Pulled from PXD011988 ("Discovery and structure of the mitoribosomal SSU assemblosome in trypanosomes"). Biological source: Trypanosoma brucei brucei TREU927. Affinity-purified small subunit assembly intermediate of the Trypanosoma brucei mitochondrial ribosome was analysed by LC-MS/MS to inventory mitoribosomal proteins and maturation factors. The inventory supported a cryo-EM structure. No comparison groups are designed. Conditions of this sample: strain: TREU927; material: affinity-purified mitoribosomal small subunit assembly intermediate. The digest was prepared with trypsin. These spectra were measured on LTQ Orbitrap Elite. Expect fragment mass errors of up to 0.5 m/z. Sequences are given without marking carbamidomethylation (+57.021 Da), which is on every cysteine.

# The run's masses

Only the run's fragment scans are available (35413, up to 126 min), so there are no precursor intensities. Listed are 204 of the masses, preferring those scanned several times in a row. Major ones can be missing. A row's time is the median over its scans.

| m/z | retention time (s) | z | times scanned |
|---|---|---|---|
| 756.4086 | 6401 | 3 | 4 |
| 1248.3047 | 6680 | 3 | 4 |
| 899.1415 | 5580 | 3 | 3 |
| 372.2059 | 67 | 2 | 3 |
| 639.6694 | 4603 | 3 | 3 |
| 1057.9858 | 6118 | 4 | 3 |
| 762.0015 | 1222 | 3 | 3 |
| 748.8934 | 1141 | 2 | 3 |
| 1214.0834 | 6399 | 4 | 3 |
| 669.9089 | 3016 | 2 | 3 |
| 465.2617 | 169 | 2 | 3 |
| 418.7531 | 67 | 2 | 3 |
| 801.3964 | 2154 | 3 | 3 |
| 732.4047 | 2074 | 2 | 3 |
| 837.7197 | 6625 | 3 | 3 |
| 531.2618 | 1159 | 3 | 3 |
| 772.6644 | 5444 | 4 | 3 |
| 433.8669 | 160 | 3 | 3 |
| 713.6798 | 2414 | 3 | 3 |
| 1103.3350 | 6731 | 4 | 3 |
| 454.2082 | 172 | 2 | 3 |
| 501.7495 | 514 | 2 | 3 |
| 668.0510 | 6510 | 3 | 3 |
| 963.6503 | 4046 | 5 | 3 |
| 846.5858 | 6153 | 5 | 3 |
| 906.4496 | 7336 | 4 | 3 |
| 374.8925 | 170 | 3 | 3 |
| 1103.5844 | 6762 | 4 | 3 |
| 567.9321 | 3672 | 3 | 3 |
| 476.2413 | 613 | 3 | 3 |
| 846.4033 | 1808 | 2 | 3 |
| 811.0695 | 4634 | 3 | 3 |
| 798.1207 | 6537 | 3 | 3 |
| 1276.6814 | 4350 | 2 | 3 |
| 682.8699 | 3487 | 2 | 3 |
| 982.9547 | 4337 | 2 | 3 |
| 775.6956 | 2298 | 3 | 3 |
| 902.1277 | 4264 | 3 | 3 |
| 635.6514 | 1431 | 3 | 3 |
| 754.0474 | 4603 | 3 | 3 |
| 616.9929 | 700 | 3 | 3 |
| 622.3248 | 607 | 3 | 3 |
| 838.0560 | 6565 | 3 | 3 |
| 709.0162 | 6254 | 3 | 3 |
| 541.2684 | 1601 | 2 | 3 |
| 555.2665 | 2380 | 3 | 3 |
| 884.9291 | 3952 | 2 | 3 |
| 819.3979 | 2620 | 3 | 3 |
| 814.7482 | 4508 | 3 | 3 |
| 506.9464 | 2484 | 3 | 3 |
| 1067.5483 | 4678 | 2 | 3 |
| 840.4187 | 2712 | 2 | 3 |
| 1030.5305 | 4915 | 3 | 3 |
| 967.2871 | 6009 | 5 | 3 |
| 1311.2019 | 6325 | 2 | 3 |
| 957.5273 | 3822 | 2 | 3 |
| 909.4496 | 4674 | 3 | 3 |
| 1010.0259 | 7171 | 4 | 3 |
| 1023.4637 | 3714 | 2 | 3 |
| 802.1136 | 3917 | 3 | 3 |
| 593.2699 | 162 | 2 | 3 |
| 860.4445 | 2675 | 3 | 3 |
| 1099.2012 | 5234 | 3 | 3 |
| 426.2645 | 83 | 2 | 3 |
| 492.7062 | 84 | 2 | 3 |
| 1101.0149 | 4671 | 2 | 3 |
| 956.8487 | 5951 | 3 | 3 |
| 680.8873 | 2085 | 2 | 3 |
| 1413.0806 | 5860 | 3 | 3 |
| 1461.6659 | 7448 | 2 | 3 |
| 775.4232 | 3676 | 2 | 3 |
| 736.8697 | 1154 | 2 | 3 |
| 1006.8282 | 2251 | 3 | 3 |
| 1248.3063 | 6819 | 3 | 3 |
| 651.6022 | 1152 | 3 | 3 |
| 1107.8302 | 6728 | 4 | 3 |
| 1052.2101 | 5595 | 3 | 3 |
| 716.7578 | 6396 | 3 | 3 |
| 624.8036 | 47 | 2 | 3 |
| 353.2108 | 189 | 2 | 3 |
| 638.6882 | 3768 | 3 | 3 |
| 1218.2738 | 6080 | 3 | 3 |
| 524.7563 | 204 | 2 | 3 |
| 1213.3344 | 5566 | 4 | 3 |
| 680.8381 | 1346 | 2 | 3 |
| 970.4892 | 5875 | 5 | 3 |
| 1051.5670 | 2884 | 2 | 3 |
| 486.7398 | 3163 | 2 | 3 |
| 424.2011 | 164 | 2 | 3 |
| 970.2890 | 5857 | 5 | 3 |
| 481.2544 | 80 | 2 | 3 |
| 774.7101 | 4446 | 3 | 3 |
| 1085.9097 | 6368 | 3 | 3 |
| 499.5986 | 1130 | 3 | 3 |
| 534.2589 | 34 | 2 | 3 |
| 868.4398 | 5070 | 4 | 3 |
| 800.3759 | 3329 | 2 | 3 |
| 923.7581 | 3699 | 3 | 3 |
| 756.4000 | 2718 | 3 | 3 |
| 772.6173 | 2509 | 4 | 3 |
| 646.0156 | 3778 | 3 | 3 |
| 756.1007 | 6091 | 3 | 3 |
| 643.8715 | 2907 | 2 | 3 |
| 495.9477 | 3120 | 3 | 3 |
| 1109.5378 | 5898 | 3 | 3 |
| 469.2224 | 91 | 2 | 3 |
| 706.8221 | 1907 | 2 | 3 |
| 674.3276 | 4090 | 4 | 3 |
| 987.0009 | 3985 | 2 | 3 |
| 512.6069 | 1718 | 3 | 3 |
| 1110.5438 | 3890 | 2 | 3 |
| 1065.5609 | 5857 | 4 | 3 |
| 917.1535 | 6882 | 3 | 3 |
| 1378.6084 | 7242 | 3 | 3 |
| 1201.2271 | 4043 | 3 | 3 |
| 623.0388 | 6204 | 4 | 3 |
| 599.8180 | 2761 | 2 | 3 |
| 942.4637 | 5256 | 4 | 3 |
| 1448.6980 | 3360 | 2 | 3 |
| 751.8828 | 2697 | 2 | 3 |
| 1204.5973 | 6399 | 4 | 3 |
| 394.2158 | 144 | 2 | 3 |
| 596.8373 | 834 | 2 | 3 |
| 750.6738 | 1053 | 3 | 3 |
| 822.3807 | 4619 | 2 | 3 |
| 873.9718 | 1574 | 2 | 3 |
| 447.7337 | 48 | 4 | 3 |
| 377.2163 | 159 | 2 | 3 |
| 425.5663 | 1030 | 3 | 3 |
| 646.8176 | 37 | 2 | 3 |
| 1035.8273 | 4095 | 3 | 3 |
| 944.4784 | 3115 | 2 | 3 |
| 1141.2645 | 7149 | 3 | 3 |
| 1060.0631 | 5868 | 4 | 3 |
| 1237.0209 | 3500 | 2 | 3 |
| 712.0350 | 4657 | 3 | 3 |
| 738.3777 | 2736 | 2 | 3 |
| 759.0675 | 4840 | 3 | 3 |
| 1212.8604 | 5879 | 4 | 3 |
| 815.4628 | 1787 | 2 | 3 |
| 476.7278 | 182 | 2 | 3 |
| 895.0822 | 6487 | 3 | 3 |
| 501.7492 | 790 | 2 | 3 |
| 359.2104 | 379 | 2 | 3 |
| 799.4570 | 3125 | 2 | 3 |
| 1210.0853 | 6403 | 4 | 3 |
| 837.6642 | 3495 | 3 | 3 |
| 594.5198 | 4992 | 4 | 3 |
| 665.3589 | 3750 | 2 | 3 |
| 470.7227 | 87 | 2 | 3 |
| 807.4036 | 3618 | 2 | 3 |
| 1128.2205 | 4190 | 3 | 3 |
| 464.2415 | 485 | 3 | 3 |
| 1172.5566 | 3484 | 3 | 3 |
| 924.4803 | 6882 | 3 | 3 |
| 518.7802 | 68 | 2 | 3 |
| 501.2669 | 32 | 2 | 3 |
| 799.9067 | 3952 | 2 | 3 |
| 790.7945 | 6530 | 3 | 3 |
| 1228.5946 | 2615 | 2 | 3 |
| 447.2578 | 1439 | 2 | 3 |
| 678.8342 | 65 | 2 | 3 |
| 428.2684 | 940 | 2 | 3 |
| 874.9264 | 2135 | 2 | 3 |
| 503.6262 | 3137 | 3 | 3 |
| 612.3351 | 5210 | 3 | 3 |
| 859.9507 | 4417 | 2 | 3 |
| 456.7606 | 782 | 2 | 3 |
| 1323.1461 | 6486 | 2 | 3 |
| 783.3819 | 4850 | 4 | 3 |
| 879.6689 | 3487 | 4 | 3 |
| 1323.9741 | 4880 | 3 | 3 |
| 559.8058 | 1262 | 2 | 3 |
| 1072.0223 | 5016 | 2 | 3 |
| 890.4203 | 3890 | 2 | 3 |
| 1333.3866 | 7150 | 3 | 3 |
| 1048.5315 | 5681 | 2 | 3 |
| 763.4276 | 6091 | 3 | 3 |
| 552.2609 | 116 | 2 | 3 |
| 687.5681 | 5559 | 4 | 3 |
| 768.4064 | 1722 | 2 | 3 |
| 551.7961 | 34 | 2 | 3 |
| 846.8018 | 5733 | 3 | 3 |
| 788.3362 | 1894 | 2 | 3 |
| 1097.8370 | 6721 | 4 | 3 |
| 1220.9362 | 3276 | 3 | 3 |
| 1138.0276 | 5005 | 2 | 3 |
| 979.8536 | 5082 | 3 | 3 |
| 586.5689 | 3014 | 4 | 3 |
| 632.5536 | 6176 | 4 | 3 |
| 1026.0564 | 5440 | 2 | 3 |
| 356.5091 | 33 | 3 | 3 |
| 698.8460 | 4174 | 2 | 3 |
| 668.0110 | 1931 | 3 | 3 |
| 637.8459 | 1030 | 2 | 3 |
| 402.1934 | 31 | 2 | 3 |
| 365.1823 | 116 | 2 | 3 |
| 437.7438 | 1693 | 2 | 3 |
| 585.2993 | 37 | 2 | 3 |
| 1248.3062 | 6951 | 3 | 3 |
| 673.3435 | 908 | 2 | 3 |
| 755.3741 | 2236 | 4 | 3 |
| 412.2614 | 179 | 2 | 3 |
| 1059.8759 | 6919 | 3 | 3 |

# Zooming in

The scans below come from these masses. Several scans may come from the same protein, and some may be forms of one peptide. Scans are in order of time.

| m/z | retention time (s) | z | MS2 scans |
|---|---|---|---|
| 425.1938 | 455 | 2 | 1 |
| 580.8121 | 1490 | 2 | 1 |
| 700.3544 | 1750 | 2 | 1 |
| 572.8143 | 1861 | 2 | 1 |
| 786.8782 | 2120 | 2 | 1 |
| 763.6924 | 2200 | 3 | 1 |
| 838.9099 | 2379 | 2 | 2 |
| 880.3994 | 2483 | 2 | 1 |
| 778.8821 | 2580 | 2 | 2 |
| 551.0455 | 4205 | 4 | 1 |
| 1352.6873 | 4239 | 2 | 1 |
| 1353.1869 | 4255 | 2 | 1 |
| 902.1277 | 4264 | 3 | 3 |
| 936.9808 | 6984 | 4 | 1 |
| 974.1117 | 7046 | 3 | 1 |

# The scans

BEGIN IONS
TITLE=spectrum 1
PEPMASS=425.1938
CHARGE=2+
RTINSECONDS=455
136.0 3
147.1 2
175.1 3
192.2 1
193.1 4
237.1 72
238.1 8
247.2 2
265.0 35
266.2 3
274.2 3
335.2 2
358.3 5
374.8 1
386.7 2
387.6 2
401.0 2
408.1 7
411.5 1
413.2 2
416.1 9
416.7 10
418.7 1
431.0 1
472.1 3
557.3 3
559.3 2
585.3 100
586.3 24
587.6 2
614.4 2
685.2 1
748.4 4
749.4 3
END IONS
Possible identities:
#1 TYYSGMK	high, 95%
Source protein: Ubiquitin-like domain-containing protein (Tb03.48O8.680, Q582T9)
Peak labels:
- y5, 585.3
- a2, 237.1
- b2, 265.0
- y5 iso1, 586.3
- precursor-H2O²⁺, 416.1
- y6, 748.4
- immonium Y, 136.0
- y3, 335.2
- y1, 147.1

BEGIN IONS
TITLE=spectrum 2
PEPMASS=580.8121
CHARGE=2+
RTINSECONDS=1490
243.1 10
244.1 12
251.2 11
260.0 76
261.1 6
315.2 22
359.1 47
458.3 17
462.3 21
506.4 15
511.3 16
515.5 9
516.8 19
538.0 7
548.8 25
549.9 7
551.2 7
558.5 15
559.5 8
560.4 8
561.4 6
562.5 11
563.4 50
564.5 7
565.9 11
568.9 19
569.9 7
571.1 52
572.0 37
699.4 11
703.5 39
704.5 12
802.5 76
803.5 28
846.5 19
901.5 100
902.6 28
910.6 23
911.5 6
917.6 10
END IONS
Possible identities:
#1 MQVVQIM(+15.99)APK	very high, 99%
Source protein: Ubiquitin-like domain-containing protein (Tb03.48O8.680, Q582T9)
Peak labels:
- y8, 901.5
- b2, 260.0
- y7, 802.5
- b3, 359.1
- y6, 703.5
- y7 iso1, 803.5
- y8 iso1, 902.6
- y3, 315.2
- y4, 462.3
- b7, 846.5
- b4, 458.3
- y6 iso1, 704.5
- y2, 244.1
- b6, 699.4
- b8, 917.6
- b2-NH3, 243.1
- y9²⁺, 515.5

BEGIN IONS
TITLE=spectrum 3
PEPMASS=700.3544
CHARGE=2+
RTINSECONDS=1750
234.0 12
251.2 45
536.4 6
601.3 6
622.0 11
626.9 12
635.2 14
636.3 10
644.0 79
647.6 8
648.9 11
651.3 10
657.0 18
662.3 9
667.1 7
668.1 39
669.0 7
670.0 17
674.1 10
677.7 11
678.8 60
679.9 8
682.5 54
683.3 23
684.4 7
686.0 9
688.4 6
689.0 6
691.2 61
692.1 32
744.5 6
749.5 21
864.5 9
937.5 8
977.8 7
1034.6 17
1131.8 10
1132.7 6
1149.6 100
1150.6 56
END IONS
Possible identities:
#1 IHN(+0.98)GLDLSCTIR	very high, 99%
Source protein: Tim10-like domain-containing protein (Tb03.30P12.80, Q57ZF1)
Peak labels:
- y10, 1149.6
- y11²⁺, 644.0
- precursor-H2O²⁺, 691.2
- y10 iso1, 1150.6
- b2, 251.2
- y6, 749.5
- y9, 1034.6
- b6, 651.3
- y5, 636.3
- y7, 864.5
- b5, 536.4

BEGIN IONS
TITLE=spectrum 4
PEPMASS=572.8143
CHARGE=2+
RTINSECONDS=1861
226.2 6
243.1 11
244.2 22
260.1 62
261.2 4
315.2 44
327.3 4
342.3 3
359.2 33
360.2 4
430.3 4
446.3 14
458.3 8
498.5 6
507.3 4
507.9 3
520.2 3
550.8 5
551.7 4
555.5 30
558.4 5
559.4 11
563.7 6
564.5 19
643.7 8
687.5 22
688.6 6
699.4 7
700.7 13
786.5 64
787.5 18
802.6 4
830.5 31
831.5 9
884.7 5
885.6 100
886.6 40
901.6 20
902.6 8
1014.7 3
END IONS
Against scan 2, the neutral mass is about 16.00 Da lighter. Recurring here: scan 2's b2, b3, b4, b6, y2 and y3. Moved by the same mass: that scan's b7 to 830.5, b8 to 901.6, y4 to 446.3, y6 to 687.5, y7 to 786.5.
Possible identities:
#1 MQVVQIMAPK	very high, 99%
Source protein: Ubiquitin-like domain-containing protein (Tb03.48O8.680, Q582T9)
Peak labels:
- y8, 885.6
- y7, 786.5
- b2, 260.1
- y3, 315.2
- y8 iso1, 886.6
- b3, 359.2
- b7, 830.5
- y6, 687.5
- y2, 244.2
- b8, 901.6
- y7 iso1, 787.5
- y4, 446.3
- y5, 559.4
- b2-NH3, 243.1
- b7 iso1, 831.5
- b8 iso1, 902.6
- b4, 458.3
- b6, 699.4
- y6 iso1, 688.6
- y2-H2O, 226.2
- a5, 558.4
- y9²⁺, 507.3
- b3 iso1, 360.2
- a4, 430.3
- a7, 802.6
- b3-NH3, 342.3

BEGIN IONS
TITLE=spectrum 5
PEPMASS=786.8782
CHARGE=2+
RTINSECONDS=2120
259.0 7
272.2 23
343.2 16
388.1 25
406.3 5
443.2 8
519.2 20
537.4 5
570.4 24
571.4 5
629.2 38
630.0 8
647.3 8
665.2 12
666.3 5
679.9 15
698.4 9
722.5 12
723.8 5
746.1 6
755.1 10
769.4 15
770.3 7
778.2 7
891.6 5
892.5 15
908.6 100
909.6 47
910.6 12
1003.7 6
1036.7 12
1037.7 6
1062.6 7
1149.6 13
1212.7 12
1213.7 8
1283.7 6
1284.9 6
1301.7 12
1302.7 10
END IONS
Possible identities:
#1 EM(+15.99)EMQPLQNLAPR	very high, 98%
Source protein: Ubiquitin-like domain-containing protein (Tb03.48O8.680, Q582T9)
Peak labels:
- y8, 908.6
- y8 iso1, 909.6
- b3-H2O, 388.1
- y5, 570.4
- y2, 272.2
- b4-H2O, 519.2
- y3, 343.2
- b11, 1301.7
- b10-H2O, 1212.7
- y9, 1036.7
- b5, 665.2
- y12²⁺, 722.5
- b11 iso1, 1302.7
- y6, 698.4
- b5-H2O, 647.3
- b2-H2O, 259.0
- b11-H2O, 1283.7
- y9 iso1, 1037.7
- b11-H2O iso1, 1284.9
- y5 iso1, 571.4
- b5 iso1, 666.3
- y8-NH3, 891.6

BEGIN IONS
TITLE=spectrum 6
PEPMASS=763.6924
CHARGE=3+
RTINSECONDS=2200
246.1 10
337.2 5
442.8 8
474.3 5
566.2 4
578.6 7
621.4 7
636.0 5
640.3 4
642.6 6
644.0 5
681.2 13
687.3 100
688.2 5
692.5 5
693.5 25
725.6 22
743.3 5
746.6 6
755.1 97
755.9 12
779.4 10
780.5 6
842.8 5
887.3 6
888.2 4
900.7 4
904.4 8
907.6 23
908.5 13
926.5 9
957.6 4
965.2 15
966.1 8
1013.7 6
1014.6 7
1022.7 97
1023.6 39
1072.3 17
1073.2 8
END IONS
Possible identities:
#1 DDERPRDWTVDEITAEDVK	high, 90%
Source protein: Ubiquitin-like domain-containing protein (Tb03.48O8.680, Q582T9)
Peak labels:
- y17³⁺, 687.3
- b17²⁺, 1022.7
- b11²⁺, 693.5
- y18³⁺, 725.6
- b18²⁺, 1072.3
- b16²⁺, 965.2
- y17-H2O³⁺, 681.2
- y2, 246.1
- y8, 904.4
- b7²⁺, 442.8
- b10²⁺, 636.0
- b15²⁺, 900.7

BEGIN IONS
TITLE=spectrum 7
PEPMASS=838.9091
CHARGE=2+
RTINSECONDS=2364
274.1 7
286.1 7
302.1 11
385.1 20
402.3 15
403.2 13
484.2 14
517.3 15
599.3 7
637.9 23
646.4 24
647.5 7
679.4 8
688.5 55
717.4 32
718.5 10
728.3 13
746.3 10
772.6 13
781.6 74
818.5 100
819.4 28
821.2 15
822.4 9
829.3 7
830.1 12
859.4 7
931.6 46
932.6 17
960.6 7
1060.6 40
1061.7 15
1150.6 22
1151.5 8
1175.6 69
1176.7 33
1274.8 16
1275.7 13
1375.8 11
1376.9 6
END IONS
Possible identities:
#1 DWTVDEITAEDVKR	very high, 99%
Source protein: Ubiquitin-like domain-containing protein (Tb03.48O8.680, Q582T9)
Peak labels:
- y7, 818.5
- y13²⁺, 781.6
- y10, 1175.6
- y12²⁺, 688.5
- y8, 931.6
- y9, 1060.6
- y10 iso1, 1176.7
- y6, 717.4
- y7 iso1, 819.4
- y5, 646.4
- y11²⁺, 637.9
- b3-H2O, 385.1
- y8 iso1, 932.6
- y11, 1274.8
- y3, 402.3
- y4, 517.3
- y9 iso1, 1061.7
- b4-H2O, 484.2
- y11 iso1, 1275.7
- y13-H2O²⁺, 772.6
- b3, 403.2
- b6-H2O, 728.3
- precursor-H2O²⁺, 830.1
- y12, 1375.8
- b2, 302.1
- y6 iso1, 718.5
- b6, 746.3
- y12-H2O²⁺, 679.4
- b5-H2O, 599.3
- y5 iso1, 647.5
- b8, 960.6
- a2, 274.1
- b7, 859.4
- y2-NH3, 286.1
- y12 iso1, 1376.9

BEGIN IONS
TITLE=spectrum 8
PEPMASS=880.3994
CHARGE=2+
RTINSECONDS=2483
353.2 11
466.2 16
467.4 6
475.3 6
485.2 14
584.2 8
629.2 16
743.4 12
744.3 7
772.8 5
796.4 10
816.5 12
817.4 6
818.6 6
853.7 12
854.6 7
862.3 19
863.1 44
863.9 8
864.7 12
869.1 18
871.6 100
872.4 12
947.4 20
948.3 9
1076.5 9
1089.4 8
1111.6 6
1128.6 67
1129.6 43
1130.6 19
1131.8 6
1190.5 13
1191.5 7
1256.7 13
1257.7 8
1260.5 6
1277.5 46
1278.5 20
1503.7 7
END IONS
Possible identities:
#1 QQLISNEGFNYCMR	very high, 99%
Source protein: Tim10-like domain-containing protein (Tb03.30P12.80, Q57ZF1)
Peak labels:
- precursor-H2O²⁺, 871.6
- y10, 1277.5
- y7, 947.4
- y10 iso1, 1278.5
- y3, 466.2
- y4, 629.2
- y9, 1190.5
- y5, 743.4
- y13²⁺, 816.5
- b3-NH3, 353.2
- b7-NH3, 796.4
- y8, 1076.5
- y7 iso1, 948.3
- y5 iso1, 744.3
- y12, 1503.7
- y9 iso1, 1191.5
- y10-NH3, 1260.5
- y3 iso1, 467.4

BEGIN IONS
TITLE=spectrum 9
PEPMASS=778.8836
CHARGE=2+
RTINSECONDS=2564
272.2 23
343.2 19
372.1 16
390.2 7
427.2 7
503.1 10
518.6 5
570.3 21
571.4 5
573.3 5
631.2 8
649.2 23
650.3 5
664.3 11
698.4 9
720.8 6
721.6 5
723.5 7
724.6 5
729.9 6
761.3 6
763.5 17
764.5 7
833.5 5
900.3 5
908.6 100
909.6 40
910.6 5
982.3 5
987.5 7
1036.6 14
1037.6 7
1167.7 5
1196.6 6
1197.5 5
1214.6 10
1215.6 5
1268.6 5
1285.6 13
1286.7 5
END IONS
Compared with scan 5, this peptide measures about 15.99 Da lighter. Recurring here: scan 5's y2, y3, y5, y6, y8 and y9. Shifted by that mass: that scan's b5 to 649.2, b11 to 1285.6.
Possible identities:
#1 EMEMQPLQNLAPR	very high, 99%
Source protein: Ubiquitin-like domain-containing protein (Tb03.48O8.680, Q582T9)
Peak labels:
- y8, 908.6
- y8 iso1, 909.6
- y2, 272.2
- b5, 649.2
- y5, 570.3
- y3, 343.2
- b3-H2O, 372.1
- y9, 1036.6
- b11, 1285.6
- b10, 1214.6
- b4-H2O, 503.1
- y6, 698.4
- b5-H2O, 631.2
- y9 iso1, 1037.6
- b3, 390.2
- b8, 987.5
- b10-H2O, 1196.6
- y10, 1167.7
- b10 iso1, 1215.6
- b11-NH3, 1268.6
- b11 iso1, 1286.7
- y5 iso1, 571.4
- b5 iso1, 650.3

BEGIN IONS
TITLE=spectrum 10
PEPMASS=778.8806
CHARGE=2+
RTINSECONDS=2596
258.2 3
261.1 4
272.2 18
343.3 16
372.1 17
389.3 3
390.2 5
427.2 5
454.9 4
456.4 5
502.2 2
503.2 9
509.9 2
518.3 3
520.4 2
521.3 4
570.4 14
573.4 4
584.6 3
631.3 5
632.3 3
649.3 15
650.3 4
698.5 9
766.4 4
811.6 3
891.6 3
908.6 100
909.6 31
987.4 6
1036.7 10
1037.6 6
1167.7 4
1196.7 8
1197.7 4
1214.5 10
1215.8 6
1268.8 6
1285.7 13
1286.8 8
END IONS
Same precursor as scan 9. The peaks in common include that scan's b11, y2, y3, y5, y6, y8, y9 and y10.
Possible identities:
#1 EMEMQPLQNLAPR	very high, 99%
Source protein: Ubiquitin-like domain-containing protein (Tb03.48O8.680, Q582T9)
Peak labels:
- y8, 908.6
- y8 iso1, 909.6
- y2, 272.2
- b3-H2O, 372.1
- y3, 343.3
- b5, 649.3
- y5, 570.4
- b11, 1285.7
- y9, 1036.7
- b10, 1214.5
- y6, 698.5
- b4-H2O, 503.2
- b10-H2O, 1196.7
- b11 iso1, 1286.8
- b11-NH3, 1268.8
- y9 iso1, 1037.6
- b8, 987.4
- b3, 390.2
- y4, 456.4
- b5-H2O, 631.3
- y10, 1167.7
- b2, 261.1
- b4, 521.3
- y8²⁺, 454.9
- b5 iso1, 650.3
- y10²⁺, 584.6
- y7, 811.6
- y8-NH3, 891.6

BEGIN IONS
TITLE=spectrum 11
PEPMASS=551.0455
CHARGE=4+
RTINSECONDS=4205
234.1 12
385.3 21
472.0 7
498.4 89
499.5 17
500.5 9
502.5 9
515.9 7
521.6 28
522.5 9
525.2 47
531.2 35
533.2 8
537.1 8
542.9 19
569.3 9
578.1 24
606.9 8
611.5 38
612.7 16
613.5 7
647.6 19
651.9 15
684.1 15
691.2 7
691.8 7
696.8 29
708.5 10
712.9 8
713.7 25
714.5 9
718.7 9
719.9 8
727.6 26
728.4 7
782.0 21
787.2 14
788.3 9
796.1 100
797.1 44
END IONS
Possible identities: not identified

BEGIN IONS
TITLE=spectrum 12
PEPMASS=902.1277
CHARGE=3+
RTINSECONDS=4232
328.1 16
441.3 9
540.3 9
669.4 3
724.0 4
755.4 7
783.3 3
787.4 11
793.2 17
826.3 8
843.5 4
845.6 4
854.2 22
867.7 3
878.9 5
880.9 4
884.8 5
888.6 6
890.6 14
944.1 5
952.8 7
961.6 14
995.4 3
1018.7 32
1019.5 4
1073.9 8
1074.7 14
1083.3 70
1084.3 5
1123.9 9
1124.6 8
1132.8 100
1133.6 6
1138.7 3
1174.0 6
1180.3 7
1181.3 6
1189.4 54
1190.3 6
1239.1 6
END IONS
Possible identities:
#1 DLVLVENQSPYLCVSSFHLAIDGK	high, 90%
Source protein: Ubiquitin-like domain-containing protein (Tb03.48O8.680, Q582T9)
Peak labels:
- y20²⁺, 1132.8
- y19²⁺, 1083.3
- y21²⁺, 1189.4
- y18²⁺, 1018.7
- y15²⁺, 854.2
- y21³⁺, 793.2
- b3, 328.1
- y10, 1074.7
- y17²⁺, 961.6
- y21-H2O³⁺, 787.4
- b5, 540.3
- y20-H2O²⁺ or y20-NH3²⁺, 1123.9
- b4, 441.3
- y22³⁺, 826.3
- y21-H2O²⁺, 1180.3
- y16-H2O²⁺, 888.6
- y13²⁺, 724.0
- b6, 669.4
- b7, 783.3

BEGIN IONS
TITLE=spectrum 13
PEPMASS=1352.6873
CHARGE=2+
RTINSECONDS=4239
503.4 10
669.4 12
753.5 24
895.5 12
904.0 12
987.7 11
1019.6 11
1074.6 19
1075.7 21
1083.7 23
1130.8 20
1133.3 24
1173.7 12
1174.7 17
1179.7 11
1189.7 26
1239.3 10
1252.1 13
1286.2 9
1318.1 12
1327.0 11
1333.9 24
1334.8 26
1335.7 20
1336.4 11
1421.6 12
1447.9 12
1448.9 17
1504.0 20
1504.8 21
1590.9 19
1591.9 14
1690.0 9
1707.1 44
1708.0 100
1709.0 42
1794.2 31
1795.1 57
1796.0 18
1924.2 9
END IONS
Possible identities:
#1 DLVLVENQSPYLCVSSFHLAIDGK	high, 90%
Source protein: Ubiquitin-like domain-containing protein (Tb03.48O8.680, Q582T9)
Peak labels:
- y15, 1707.1
- y16, 1794.2
- y12, 1333.9
- y7, 753.5
- a13, 1504.0
- y10, 1074.6
- b6, 669.4
- y11, 1173.7
- y9, 987.7
- y5, 503.4
- a17, 1924.2
- y15-NH3 or a15, 1690.0

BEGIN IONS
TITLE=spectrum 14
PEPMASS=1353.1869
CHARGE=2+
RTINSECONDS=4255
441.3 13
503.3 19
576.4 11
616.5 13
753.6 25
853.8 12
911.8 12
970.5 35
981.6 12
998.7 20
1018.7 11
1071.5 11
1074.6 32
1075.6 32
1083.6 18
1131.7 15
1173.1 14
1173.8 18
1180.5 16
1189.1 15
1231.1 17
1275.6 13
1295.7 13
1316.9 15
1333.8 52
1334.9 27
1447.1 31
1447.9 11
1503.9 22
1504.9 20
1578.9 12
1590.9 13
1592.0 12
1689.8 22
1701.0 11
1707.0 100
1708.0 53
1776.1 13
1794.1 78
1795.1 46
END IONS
Possible identities:
#1 DLVLVENQSPYLCVSSFHLAIDGK at M+1	very high, 98%
Source protein: Ubiquitin-like domain-containing protein (Tb03.48O8.680, Q582T9)
Peak labels:
- y15, 1707.0
- y16, 1794.1
- y15 iso1, 1708.0
- y12, 1333.8
- y16 iso1, 1795.1
- y10, 1074.6
- y13, 1447.1
- y12 iso1, 1334.9
- y7, 753.6
- a13, 1503.9
- b9, 998.7
- y5, 503.3
- y11, 1173.8
- y21-H2O²⁺, 1180.5
- y12-NH3, 1316.9
- y21²⁺, 1189.1
- y6, 616.5
- b4, 441.3
- y16-H2O, 1776.1
- b9-NH3, 981.6
- b8, 911.8
- y18²⁺, 1018.7
- b15-NH3, 1701.0

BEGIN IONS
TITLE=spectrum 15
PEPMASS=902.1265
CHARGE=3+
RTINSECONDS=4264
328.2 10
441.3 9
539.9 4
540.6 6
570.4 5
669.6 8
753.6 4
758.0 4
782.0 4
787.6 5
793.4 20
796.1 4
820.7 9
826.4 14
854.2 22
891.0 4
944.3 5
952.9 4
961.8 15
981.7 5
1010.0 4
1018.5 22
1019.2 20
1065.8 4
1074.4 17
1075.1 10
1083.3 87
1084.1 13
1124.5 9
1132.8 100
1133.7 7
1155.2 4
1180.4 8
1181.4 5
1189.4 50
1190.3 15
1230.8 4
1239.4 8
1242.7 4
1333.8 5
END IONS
Same neutral mass as scan 13, in a different charge state and at about the same time. Recurring here: that scan's b6, y7 and y12.
Possible identities:
#1 DLVLVENQSPYLCVSSFHLAIDGK	high, 90%
Source protein: Ubiquitin-like domain-containing protein (Tb03.48O8.680, Q582T9)
Peak labels:
- y20²⁺, 1132.8
- y19²⁺, 1083.3
- y21²⁺, 1189.4
- y15²⁺, 854.2
- y18²⁺, 1018.5
- y21³⁺, 793.4
- y17²⁺, 961.8
- y22³⁺, 826.4
- b3, 328.2
- b4, 441.3
- b6, 669.6
- b5, 540.6
- y12, 1333.8
- y7, 753.6

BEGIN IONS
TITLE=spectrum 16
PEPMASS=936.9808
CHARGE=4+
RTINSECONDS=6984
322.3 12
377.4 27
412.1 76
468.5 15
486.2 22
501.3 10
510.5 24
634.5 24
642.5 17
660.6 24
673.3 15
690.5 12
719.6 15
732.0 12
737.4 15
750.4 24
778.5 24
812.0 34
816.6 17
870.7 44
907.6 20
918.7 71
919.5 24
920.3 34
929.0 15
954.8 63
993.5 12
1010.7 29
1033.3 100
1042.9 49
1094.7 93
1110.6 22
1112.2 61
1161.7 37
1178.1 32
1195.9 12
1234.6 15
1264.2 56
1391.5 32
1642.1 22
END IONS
Possible identities: unknown

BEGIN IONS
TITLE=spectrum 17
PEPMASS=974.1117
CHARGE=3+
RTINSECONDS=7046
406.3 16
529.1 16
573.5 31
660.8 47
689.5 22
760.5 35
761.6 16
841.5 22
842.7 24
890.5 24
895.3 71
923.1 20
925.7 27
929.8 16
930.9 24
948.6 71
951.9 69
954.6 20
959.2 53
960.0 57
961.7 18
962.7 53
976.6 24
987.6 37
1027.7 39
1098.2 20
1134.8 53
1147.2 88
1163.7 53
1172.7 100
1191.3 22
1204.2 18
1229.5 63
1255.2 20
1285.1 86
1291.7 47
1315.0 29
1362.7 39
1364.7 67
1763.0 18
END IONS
Possible identities: unidentified

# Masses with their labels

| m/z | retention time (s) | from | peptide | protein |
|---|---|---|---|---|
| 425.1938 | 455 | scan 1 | TYYSGMK | Tb03.48O8.680 |
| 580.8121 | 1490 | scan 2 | MQVVQIM(+15.99)APK | Tb03.48O8.680 |
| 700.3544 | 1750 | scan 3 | IHN(+0.98)GLDLSCTIR | Tb03.30P12.80 |
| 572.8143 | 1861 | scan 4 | MQVVQIMAPK | Tb03.48O8.680 |
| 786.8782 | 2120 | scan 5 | EM(+15.99)EMQPLQNLAPR | Tb03.48O8.680 |
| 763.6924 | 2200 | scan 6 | DDERPRDWTVDEITAEDVK | Tb03.48O8.680 |
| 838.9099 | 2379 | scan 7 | DWTVDEITAEDVKR | Tb03.48O8.680 |
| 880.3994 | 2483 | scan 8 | QQLISNEGFNYCMR | Tb03.30P12.80 |
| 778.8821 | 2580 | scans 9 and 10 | EMEMQPLQNLAPR | Tb03.48O8.680 |
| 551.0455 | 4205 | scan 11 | no label | - |
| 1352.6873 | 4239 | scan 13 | DLVLVENQSPYLCVSSFHLAIDGK | Tb03.48O8.680 |
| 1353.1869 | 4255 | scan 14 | DLVLVENQSPYLCVSSFHLAIDGK at M+1 | Tb03.48O8.680 |
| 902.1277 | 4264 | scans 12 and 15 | DLVLVENQSPYLCVSSFHLAIDGK | Tb03.48O8.680 |
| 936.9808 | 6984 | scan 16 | no label | - |
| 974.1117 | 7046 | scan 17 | no label | - |

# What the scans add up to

- Scans 1, 2, 4, 5, 6, 7, 9, 10, 12, 13, 14 and 15: 6 peptides of Ubiquitin-like domain-containing protein (Tb03.48O8.680, Q582T9). These scans cover residues 98-107, 116-139, 171-190, 195-207 and 219-225 of its 228 residues.
- Scans 3 and 8: 2 peptides of Tim10-like domain-containing protein (Tb03.30P12.80, Q57ZF1). These scans cover residues 25-38 and 66-77 of its 102 residues.